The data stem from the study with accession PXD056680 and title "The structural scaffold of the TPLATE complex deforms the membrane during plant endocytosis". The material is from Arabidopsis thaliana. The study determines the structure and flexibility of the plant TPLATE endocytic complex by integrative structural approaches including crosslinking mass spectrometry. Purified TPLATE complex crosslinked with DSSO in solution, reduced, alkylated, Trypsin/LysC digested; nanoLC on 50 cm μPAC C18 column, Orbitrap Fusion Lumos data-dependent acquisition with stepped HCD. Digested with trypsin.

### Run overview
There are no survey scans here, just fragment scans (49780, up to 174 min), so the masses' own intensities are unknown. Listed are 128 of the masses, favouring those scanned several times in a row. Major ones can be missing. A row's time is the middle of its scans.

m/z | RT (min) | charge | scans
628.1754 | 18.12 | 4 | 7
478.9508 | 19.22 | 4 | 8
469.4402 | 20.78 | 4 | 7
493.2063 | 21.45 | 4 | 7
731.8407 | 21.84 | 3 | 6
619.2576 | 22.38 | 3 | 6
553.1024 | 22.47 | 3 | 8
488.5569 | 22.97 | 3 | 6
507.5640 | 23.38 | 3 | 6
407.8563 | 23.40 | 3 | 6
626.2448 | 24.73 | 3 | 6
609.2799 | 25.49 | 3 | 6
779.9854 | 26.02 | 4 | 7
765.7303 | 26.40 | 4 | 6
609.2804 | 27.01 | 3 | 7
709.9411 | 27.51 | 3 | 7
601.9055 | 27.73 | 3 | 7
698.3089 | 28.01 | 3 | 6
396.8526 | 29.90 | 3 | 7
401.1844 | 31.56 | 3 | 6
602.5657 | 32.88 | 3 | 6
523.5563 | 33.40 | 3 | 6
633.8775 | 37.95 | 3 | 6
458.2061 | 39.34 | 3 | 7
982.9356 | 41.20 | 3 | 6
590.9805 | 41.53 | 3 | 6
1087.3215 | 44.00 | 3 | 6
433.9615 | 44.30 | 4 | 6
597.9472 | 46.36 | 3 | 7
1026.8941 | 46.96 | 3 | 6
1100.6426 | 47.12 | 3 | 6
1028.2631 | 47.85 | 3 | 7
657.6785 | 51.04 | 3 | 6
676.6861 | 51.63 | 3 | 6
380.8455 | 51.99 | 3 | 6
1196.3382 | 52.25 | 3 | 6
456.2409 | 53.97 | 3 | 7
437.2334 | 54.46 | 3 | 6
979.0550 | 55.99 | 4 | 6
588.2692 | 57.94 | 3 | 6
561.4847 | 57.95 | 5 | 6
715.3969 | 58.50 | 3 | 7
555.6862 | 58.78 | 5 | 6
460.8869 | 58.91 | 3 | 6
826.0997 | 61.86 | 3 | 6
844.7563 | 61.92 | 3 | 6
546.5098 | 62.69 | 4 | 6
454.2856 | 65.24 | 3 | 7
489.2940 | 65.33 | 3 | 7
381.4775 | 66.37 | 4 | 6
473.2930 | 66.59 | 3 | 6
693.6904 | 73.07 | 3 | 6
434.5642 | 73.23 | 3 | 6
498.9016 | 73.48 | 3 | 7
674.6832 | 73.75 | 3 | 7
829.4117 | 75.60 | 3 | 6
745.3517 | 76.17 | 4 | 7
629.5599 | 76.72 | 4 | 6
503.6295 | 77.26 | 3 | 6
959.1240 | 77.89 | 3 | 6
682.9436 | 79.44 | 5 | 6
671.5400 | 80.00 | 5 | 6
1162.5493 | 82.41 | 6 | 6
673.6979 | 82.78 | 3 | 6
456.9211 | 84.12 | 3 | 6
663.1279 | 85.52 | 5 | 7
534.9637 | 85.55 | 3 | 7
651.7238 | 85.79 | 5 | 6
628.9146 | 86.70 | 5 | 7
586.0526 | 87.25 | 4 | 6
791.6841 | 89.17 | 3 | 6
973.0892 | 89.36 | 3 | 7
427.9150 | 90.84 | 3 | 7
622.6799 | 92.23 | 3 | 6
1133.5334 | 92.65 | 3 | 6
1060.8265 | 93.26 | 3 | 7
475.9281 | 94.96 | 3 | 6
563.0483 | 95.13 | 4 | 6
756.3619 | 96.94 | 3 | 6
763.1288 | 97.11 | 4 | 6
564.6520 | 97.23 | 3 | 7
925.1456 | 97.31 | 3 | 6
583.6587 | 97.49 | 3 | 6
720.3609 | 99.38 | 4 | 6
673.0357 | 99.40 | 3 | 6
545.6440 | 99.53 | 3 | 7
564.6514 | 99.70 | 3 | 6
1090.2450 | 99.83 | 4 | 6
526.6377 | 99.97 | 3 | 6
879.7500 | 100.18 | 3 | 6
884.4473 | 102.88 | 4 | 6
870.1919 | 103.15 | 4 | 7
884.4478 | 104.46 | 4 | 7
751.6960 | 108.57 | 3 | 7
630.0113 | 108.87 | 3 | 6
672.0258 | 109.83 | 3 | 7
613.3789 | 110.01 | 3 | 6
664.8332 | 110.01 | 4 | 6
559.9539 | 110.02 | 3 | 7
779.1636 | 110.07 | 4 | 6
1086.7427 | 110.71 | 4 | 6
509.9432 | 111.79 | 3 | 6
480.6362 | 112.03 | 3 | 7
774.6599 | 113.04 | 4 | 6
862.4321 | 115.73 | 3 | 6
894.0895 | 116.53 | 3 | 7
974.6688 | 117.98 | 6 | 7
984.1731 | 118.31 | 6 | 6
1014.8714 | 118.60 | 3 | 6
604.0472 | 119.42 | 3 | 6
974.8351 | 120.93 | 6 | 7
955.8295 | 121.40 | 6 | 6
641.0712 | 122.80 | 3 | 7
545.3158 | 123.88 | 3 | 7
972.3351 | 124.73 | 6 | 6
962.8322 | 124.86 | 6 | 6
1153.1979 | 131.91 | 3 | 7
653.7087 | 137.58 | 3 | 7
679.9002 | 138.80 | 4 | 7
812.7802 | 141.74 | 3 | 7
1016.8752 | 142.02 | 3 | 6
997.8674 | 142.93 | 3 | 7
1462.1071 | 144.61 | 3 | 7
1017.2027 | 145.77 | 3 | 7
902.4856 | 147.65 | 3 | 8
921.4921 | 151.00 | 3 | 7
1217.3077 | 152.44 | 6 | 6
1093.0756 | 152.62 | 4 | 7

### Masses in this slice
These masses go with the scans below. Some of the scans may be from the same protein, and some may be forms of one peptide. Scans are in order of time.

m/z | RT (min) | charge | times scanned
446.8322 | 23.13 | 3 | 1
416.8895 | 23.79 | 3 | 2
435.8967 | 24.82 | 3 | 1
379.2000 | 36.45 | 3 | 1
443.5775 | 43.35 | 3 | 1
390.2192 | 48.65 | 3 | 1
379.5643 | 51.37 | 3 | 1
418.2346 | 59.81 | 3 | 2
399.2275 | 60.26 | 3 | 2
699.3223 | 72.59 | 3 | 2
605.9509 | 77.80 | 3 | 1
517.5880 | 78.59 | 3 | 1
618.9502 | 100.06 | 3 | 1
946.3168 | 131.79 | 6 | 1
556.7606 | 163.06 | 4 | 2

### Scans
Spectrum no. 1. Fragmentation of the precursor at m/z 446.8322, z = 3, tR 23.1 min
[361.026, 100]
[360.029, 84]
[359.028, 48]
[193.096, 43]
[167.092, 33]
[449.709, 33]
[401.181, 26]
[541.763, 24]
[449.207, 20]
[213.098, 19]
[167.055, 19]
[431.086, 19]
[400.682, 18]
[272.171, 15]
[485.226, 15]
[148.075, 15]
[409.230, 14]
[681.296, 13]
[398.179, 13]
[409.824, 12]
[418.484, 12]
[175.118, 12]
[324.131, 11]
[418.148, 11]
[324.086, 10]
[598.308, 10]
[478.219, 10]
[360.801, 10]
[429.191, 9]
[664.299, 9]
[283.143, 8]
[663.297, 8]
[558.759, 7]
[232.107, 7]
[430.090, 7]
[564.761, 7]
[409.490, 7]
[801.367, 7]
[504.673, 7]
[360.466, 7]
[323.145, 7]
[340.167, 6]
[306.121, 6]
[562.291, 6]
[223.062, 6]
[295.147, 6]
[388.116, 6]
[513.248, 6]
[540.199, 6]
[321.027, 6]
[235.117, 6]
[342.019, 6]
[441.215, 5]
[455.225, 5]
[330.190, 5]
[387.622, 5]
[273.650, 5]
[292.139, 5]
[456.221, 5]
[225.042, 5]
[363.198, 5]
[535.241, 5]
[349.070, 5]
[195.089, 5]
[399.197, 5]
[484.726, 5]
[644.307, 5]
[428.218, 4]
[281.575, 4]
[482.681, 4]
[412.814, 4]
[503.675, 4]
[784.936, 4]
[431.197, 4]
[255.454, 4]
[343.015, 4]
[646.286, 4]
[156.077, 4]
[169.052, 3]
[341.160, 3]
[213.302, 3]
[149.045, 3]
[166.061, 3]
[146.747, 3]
Fragment annotation: none made
Proposed peptides: unknown

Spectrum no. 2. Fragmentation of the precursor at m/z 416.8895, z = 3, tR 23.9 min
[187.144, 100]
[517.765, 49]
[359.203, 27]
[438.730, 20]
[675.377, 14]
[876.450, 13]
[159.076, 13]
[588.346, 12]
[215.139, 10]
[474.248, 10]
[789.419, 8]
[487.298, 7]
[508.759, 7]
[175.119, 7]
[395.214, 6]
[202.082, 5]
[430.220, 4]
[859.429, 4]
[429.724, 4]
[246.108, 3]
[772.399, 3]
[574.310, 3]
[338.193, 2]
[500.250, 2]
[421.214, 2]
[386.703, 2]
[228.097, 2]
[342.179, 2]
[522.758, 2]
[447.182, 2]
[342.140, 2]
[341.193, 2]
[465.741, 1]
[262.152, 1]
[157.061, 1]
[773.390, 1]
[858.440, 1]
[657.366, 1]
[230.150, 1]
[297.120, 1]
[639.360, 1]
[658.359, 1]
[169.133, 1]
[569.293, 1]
Fragment annotation:
int(SA) 159.08
y1 175.12
a2 187.14
int(SN) 202.08
b2 215.14
int(SAS-H2O) 228.10
int(TK) 230.15
int(SAS) 246.11
y2 262.15
y6 2+ 338.19
y3-H2O 341.19
y3-NH3 342.18
y3 359.20
y7-NH3 2+ 386.70
y7 2+ 395.21
y8-H2O 2+ 429.72
y8-NH3 2+ 430.22
y8 2+ 438.73
y9 2+ 474.25
y4 487.30
y10-H2O 2+ 508.76
y10 2+ 517.77
y11 2+ 574.31
y5 588.35
y6-H2O 657.37
y6 675.38
y7-NH3 772.40
y7 789.42
y8-H2O 858.44
y8-NH3 859.43
y8 876.45
Proposed peptides:
1. TISASNSTKPSR: 99%
Source protein: PB1 domain-containing protein (AN1_LOCUS7164, A0A654EQW2)

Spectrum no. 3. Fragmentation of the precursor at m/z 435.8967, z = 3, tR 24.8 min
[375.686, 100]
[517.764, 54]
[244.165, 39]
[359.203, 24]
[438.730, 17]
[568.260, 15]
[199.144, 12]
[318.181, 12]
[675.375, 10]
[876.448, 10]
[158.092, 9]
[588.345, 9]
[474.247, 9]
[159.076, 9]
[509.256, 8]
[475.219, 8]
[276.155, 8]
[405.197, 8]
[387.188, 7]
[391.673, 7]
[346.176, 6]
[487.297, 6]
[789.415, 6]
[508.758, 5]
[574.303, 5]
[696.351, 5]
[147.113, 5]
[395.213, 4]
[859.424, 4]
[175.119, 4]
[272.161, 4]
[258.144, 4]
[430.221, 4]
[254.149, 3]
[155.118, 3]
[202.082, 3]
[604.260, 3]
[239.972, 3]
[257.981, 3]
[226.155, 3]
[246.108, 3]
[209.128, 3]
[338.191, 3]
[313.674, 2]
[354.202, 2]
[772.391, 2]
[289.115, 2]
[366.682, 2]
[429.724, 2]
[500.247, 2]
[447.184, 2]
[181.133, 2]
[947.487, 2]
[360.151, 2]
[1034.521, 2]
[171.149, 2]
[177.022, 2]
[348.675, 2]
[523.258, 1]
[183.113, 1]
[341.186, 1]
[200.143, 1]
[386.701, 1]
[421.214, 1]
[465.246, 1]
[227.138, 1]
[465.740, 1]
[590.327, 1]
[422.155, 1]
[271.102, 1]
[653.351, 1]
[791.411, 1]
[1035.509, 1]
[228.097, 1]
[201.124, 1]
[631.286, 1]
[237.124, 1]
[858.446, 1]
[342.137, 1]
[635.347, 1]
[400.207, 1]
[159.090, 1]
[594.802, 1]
Relative to scan 2, the neutral mass is about 57.02 Da heavier. Recurring here: scan 2's y6, y6 2+, y7, y7 2+, y8, y8 2+, y10 2+ and y11 2+. Shifted by that mass: scan 2's b2 to 272.16.
Fragment annotation:
y1-NH3 158.09
b1 159.08
y1 175.12
int(IS-H2O) 183.11
int(IS) 201.12
int(SN) 202.08
int(KP) 226.16
int(SAS-H2O) 228.10
a2 244.17
int(SAS) 246.11
b2-H2O 254.15
int(SNS-H2O) 271.10
b2 272.16
int(SNS) 289.12
y6 2+ 338.19
y3 359.20
int(SASN) 360.15
y7-NH3 2+ 386.70
y7 2+ 395.21
y8-H2O 2+ 429.72
precursor-NH3 3+ 430.22
y8 2+ 438.73
y9-NH3 2+ 465.74
b9 2+ 474.25
y4 487.30
y10-H2O 2+ 508.76
y10-NH3 2+ 509.26
y10 2+ 517.76
y11 2+ 574.30
y5 588.35
y6 675.38
y7-NH3 772.39
y7 789.42
y8-H2O 858.45
y8-NH3 859.42
y8 876.45
b9 947.49
y10 1034.52
Proposed peptides:
1. (+57.02)-TISASNSTKPSR: 85%
2. another sequence or form: 15%
Source protein: PB1 domain-containing protein (AN1_LOCUS7164, A0A654EQW2)

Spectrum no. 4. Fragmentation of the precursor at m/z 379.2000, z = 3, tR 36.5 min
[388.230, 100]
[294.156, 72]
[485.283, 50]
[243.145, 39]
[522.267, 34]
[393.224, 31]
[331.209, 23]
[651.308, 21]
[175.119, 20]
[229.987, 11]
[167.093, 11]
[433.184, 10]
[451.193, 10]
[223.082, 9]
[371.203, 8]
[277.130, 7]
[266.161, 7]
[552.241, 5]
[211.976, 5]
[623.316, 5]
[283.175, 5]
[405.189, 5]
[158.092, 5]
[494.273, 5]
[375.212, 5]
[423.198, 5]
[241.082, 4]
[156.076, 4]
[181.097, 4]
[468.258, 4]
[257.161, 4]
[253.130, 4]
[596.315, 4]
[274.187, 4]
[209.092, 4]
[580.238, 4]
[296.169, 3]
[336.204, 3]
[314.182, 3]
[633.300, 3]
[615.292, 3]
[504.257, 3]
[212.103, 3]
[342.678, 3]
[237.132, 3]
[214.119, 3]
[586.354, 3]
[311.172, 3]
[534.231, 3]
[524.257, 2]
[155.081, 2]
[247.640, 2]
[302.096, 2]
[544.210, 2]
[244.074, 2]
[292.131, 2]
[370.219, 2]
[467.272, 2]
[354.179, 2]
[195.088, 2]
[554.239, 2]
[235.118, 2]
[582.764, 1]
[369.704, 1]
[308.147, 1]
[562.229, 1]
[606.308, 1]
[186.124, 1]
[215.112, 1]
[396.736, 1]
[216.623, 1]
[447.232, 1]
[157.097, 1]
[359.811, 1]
Fragment annotation:
int(PG) 155.08
b1 157.10
y1-NH3 158.09
y1 175.12
int(PGG) 212.10
int(GGV) 214.12
int(HV) 237.13
y5 2+ 243.15
y2-NH3 257.16
a2 266.16
y2 274.19
b2 294.16
int(PGGV) 311.17
y3-NH3 314.18
y3 331.21
y4-H2O 370.22
y4-NH3 371.20
b3-H2O 375.21
y4 388.23
b3 393.22
y5-NH3 468.26
y5 485.28
a4 494.27
b4-H2O 504.26
b4 522.27
y6-H2O 596.32
a5 623.32
b5-H2O 633.30
b5 651.31
Proposed peptides:
1. (+57.02)-VHVEEPGGVR: 60%
2. VH(+57.02)VEEPGGVR: 30%
Positional isomers that this scan does not fully resolve.
Source protein: PB1 domain-containing protein (AN1_LOCUS7164, A0A654EQW2)

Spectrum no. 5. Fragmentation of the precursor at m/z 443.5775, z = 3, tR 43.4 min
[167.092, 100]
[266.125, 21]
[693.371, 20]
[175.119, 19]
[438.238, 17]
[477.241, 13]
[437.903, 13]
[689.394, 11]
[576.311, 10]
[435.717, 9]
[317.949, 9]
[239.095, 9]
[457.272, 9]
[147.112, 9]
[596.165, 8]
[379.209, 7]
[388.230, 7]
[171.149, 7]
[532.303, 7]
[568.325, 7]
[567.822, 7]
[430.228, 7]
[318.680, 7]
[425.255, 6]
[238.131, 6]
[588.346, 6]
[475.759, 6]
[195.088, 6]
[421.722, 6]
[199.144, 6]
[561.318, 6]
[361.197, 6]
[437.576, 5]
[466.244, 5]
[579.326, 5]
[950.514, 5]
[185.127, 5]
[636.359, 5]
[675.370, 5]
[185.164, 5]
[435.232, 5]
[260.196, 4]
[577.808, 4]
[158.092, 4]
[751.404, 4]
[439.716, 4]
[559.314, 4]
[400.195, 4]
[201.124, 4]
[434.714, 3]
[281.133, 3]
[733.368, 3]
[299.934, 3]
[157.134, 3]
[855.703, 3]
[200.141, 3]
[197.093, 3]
Fragment annotation:
y1-NH3 158.09
y1 175.12
a2 238.13
b2 266.13
b6 2+ 318.68
b3-H2O 361.20
b3 379.21
precursor-H2O 3+ 437.58
precursor-NH3 3+ 437.90
precursor-NH3 3+ M+1 438.24
b4 466.24
y9 2+ 475.76
y10 2+ 532.30
b11 2+ 577.81
y6 693.37
y9 950.51
Proposed peptides:
1. HQISGLAARGYR: 65%
2. another sequence or form: 35%
Source protein: soluble epoxide hydrolase (AN1_LOCUS9068, A0A654EXX0), if the peptide is right

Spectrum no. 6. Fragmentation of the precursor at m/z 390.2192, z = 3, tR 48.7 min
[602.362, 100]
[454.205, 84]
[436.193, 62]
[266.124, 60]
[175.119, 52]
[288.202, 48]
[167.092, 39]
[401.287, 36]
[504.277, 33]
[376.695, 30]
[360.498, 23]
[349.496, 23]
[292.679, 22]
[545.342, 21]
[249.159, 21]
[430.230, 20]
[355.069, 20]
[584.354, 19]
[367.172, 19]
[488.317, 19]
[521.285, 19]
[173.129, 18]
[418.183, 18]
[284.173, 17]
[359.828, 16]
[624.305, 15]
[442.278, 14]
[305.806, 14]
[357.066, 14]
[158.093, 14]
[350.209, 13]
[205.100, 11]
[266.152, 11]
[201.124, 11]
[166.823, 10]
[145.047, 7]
Fragment annotation:
y1-NH3 158.09
a1 167.09
int(SL-CO) 173.13
y1 175.12
int(SL) 201.12
b2 266.12
y2 288.20
y6-H2O 2+ 292.68
b3 367.17
y3 401.29
b4-H2O 436.19
b4 454.21
y4 488.32
y5 545.34
y6-H2O 584.35
y6 602.36
b6 624.31
Proposed peptides:
1. (+57.02)-HATSLGGSIIR: 55%
2. H(+57.02)ATSLGGSIIR: 20%
3. another sequence or form: 25%
Positional isomers that this scan does not fully resolve.
Source protein: Polypyrimidine tract-binding protein homolog 3 (At1g43190, Q6ICX4), if the peptide is right

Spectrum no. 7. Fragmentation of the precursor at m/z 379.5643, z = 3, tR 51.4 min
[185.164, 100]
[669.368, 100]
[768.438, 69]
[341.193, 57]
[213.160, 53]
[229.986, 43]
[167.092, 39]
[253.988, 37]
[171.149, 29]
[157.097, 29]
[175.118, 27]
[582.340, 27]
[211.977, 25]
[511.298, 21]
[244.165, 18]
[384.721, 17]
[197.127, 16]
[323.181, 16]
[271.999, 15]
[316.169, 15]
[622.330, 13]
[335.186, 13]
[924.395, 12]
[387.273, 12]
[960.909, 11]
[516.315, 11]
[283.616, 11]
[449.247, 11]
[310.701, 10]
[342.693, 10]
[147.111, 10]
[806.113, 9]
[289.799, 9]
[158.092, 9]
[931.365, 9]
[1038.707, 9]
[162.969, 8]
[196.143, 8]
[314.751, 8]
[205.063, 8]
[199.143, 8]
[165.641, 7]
Fragment annotation:
y1 147.11
b2 157.10
y2-H2O 323.18
y6 2+ 335.19
y2 341.19
y7 2+ 384.72
y4 511.30
y5 582.34
y6 669.37
y7 768.44
Proposed peptides:
1. GVLVVSAAVH(+57.02)K: 90%
Source protein: Spliceosome-associated protein 130 A (SAP130A, P0DKL4)

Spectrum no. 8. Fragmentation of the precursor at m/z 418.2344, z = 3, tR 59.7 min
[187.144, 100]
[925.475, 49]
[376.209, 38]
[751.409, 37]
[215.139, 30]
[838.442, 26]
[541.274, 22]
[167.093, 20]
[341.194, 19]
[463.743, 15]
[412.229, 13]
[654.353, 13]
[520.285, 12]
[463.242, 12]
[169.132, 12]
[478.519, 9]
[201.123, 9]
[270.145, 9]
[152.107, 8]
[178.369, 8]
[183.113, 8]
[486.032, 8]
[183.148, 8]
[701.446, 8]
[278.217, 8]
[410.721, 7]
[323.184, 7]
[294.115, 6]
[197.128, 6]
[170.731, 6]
Fragment annotation:
int(IS-H2O) 183.11
a2 187.14
b2-H2O 197.13
int(IS) 201.12
b2 215.14
y2-H2O 323.18
y2 341.19
y6 2+ 376.21
y7-H2O 2+ 410.72
y3 412.23
y8 2+ 463.24
y4 541.27
y5 654.35
y6 751.41
y7 838.44
y8 925.48
Proposed peptides:
1. LTISSPLEAH(+57.02)K: 75%
2. another sequence or form: 25%
Source protein: Spliceosome-associated protein 130 A (SAP130A, P0DKL4), if the peptide is right

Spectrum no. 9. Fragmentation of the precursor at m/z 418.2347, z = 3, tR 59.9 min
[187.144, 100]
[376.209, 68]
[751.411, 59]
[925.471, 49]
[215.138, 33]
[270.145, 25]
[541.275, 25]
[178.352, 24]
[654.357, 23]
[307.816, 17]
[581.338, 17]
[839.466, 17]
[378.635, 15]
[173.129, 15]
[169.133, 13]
Fragment annotation:
a2 187.14
b2 215.14
y6 2+ 376.21
y4 541.28
b6-H2O 581.34
y5 654.36
y6 751.41
y8 925.47
Proposed peptides:
1. LTISSPLEAH(+57.02)K: 60%
2. LTISSPLE(+57.02)AHK: 15%
3. another sequence or form: 25%
Positional isomers that this scan does not fully resolve.
Source protein: Spliceosome-associated protein 130 A (SAP130A, P0DKL4), if the peptide is right

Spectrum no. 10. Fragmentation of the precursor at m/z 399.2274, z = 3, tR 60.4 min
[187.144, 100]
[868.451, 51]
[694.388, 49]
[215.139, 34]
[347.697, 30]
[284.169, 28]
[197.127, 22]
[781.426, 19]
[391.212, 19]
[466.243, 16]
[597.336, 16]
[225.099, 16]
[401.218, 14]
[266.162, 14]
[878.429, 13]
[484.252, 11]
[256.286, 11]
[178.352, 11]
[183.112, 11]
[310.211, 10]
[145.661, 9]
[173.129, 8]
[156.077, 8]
Fragment annotation:
a2 187.14
b2-H2O 197.13
b2 215.14
y2-H2O 266.16
y2 284.17
b3-H2O 310.21
y6 2+ 347.70
y7 2+ 391.21
y4-H2O 466.24
y4 484.25
y5 597.34
y6 694.39
y7 781.43
y8 868.45
Proposed peptides:
1. LTISSPLEAHK: 99%
Source protein: Spliceosome-associated protein 130 A (SAP130A, P0DKL4)

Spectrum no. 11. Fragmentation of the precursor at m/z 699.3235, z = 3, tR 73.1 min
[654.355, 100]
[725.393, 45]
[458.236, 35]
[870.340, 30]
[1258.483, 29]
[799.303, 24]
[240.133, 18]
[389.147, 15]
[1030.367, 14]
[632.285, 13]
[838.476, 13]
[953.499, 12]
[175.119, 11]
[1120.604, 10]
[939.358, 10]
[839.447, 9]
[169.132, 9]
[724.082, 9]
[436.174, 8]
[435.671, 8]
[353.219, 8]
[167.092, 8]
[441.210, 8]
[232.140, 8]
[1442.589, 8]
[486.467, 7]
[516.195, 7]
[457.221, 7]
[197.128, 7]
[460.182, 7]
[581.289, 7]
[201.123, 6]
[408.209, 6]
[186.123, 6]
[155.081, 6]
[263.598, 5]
Fragment annotation:
int(PV-CO) 169.13
y1 175.12
int(PV) 197.13
y2 232.14
int(C(+57.02)LD) 389.15
b8 2+ 435.67
b8 2+ M+1 436.17
y4-NH3 441.21
y4 458.24
int(AC(+57.02)LD) 460.18
y6 654.36
y7 725.39
b7 799.30
y8 838.48
b8 870.34
y9 953.50
b9 1030.37
b11 1258.48
b13 1442.59
Proposed peptides:
1. (+43.01)-HEMSGDVAC(+57.02)LDIAPVPEGR: 70%
2. another sequence or form: 30%
Source protein: Spliceosome-associated protein 130 A (SAP130A, P0DKL4), if the peptide is right

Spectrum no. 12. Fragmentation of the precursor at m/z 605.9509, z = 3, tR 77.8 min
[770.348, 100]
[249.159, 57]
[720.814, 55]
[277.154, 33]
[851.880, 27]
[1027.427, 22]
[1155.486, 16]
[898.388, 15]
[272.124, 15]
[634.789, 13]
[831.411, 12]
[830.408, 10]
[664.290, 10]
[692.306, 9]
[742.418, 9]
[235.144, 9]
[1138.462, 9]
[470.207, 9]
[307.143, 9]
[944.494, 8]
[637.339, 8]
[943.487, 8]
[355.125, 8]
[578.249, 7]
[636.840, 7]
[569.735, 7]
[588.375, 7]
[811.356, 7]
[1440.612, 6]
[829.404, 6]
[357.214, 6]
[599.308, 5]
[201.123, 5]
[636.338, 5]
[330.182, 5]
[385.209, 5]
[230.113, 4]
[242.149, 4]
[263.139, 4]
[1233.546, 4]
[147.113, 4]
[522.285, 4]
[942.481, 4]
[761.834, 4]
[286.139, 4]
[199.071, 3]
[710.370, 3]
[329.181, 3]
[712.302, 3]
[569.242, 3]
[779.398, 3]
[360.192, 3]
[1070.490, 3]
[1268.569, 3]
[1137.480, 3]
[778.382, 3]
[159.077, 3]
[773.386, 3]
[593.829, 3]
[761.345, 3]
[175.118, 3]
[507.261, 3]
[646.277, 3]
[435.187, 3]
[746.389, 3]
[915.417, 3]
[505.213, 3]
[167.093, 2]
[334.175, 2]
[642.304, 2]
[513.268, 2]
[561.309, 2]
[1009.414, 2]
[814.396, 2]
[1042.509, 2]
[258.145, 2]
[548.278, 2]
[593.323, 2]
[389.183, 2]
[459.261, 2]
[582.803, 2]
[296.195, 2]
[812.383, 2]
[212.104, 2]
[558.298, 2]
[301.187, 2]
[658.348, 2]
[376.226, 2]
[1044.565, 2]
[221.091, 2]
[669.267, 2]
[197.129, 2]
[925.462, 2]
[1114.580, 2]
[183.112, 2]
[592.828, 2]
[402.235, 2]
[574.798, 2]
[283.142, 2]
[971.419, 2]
Fragment annotation:
y1 147.11
int(YV-CO) 235.14
int(IQ) 242.15
a2 249.16
int(YV) 263.14
int(VGD) 272.12
b2 277.15
int(GDI) 286.14
y2 307.14
b3 376.23
int(VGDI) 385.21
int(YVGD) 435.19
y3 470.21
y7-H2O 2+ 505.21
y8-H2O 2+ 569.24
y8-NH3 2+ 569.74
y8 2+ 578.25
y9 2+ 634.79
y4-H2O 646.28
y4 664.29
y10 2+ 692.31
y11-NH3 2+ 712.30
y11 2+ 720.81
y12-H2O 2+ 761.35
y12-NH3 2+ 761.83
y12 2+ 770.35
y5 811.36
y13 2+ 851.88
y6 898.39
y7-H2O 1009.41
y7 1027.43
y8-H2O 1137.48
y8-NH3 1138.46
y8 1155.49
y9 1268.57
y11 1440.61
Proposed peptides:
1. IYVGDIQESFH(+57.02)YC(+57.02)K: 90%
Source protein: Spliceosome-associated protein 130 A (SAP130A, P0DKL4)

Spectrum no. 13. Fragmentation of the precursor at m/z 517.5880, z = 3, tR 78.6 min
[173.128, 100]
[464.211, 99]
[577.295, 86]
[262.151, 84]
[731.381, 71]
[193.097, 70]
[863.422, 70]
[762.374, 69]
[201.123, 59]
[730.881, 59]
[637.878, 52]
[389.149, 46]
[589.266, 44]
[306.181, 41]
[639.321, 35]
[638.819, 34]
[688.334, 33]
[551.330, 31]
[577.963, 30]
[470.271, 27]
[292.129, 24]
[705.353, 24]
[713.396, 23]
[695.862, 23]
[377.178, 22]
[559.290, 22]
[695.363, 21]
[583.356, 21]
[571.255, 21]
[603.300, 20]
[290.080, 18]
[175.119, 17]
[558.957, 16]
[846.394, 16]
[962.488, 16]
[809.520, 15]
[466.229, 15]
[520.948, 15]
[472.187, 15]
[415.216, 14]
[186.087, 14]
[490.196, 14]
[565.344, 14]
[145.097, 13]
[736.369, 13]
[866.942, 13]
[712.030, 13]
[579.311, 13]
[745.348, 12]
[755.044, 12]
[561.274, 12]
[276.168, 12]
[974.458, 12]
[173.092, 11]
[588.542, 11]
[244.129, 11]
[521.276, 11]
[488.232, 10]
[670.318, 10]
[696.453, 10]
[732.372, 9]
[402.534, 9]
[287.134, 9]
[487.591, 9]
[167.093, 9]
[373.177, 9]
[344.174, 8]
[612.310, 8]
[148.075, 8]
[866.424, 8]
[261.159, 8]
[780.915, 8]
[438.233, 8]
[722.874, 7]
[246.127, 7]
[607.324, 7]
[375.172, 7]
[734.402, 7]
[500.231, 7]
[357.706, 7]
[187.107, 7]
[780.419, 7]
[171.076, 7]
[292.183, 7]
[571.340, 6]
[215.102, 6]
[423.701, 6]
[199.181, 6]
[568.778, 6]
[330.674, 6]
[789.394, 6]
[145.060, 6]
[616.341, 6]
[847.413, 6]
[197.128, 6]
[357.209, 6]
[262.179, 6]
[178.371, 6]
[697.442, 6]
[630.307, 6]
Fragment annotation: none made
Proposed peptides: not identified

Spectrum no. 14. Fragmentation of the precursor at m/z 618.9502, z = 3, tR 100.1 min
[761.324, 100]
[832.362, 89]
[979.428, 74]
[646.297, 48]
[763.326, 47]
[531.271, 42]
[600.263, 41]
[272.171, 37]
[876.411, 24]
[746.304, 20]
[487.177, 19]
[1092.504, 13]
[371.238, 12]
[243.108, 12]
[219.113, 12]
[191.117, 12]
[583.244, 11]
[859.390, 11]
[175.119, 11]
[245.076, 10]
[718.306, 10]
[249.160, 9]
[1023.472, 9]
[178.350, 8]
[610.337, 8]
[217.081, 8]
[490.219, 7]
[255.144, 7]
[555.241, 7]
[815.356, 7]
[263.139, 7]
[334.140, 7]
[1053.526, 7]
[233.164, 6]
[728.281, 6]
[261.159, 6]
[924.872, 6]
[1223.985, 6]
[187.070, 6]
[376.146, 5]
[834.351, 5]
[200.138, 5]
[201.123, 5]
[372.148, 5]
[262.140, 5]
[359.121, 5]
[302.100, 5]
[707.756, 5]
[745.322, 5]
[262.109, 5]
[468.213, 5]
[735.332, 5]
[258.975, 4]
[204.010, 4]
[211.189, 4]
Fragment annotation:
y1 175.12
int(AD) 187.07
int(FA-CO) 191.12
a2 217.08
int(FA) 219.11
int(IF-CO) 233.16
int(NQ) 243.11
b2 245.08
y2-NH3 255.14
int(IF) 261.16
y2 272.17
int(ADD) 302.10
int(FAD) 334.14
b3 359.12
y3 371.24
int(ENQ) 372.15
b4 487.18
y8 2+ 490.22
y4 531.27
b5 600.26
y5 646.30
a6 735.33
b6-NH3 746.30
y6 761.32
b6 763.33
y7 832.36
b7-NH3 859.39
b7 876.41
y8 979.43
b8 1023.47
y9 1092.50
Proposed peptides:
1. DENQLYIFADDC(+57.02)VPR: 99%
Source protein: Spliceosome-associated protein 130 A (SAP130A, P0DKL4)

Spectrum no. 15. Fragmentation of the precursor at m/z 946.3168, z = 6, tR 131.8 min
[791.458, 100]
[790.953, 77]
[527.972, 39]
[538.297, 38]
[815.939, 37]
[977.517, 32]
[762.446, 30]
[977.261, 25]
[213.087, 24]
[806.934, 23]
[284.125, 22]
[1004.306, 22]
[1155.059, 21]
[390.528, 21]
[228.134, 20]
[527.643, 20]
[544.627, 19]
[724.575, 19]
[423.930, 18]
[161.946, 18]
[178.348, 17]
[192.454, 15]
Fragment annotation: none made
Proposed peptides: no reliable match

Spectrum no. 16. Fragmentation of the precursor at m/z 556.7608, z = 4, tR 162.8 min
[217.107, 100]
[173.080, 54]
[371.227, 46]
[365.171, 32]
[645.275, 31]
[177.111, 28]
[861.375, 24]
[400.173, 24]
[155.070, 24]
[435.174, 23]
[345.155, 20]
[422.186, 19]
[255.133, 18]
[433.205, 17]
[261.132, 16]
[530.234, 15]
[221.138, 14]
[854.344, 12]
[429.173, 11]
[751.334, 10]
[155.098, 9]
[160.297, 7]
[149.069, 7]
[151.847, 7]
Fragment annotation:
y4 2+ 217.11
b3 345.16
y4 433.21
Proposed peptides:
1. IC(+57.02)ANHLVGSGMSVQEHAGNDK: 60%
2. another sequence or form: 40%
Source protein: Ran-binding protein 1 homolog b (RANBP1B, Q8RWG8), if the peptide is right

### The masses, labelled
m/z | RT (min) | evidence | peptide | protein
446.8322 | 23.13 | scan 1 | unknown | -
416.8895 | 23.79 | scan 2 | TISASNSTKPSR | PB1 domain-containing protein (A0A654EQW2)
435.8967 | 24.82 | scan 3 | (+57.02)-TISASNSTKPSR | PB1 domain-containing protein (A0A654EQW2)
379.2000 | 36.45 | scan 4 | (+57.02)-VHVEEPGGVR (site uncertain) | PB1 domain-containing protein (A0A654EQW2)
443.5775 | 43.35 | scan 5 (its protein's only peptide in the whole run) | HQISGLAARGYR (uncertain) | soluble epoxide hydrolase (A0A654EXX0), if the peptide is right (rests on one peptide)
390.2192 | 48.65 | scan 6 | (+57.02)-HATSLGGSIIR (uncertain) | At1g43190, if the peptide is right
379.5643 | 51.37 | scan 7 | GVLVVSAAVH(+57.02)K | SAP130A
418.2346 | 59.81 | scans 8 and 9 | LTISSPLEAH(+57.02)K (uncertain) | SAP130A, if the peptide is right
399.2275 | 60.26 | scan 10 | LTISSPLEAHK | SAP130A
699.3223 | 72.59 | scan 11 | (+43.01)-HEMSGDVAC(+57.02)LDIAPVPEGR (uncertain) | SAP130A, if the peptide is right
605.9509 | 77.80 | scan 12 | IYVGDIQESFH(+57.02)YC(+57.02)K | SAP130A
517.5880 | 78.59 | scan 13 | unknown | -
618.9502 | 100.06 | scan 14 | DENQLYIFADDC(+57.02)VPR | SAP130A
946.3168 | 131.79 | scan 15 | unknown | -
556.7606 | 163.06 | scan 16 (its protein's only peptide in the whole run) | IC(+57.02)ANHLVGSGMSVQEHAGNDK (uncertain) | RANBP1B, if the peptide is right (rests on one peptide)

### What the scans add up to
- Scans 2, 3 and 4: 2 peptides of PB1 domain-containing protein (AN1_LOCUS7164, A0A654EQW2). These scans cover residues 162-173 and 308-317 of its 720 residues.
- Scans 7, 10, 12 and 14: 4 peptides of Spliceosome-associated protein 130 A (SAP130A, P0DKL4). These scans cover residues 151-161, 280-290, 998-1011 and 1015-1029 of its 1214 residues. Scans 8, 9 and 11 may belong here too.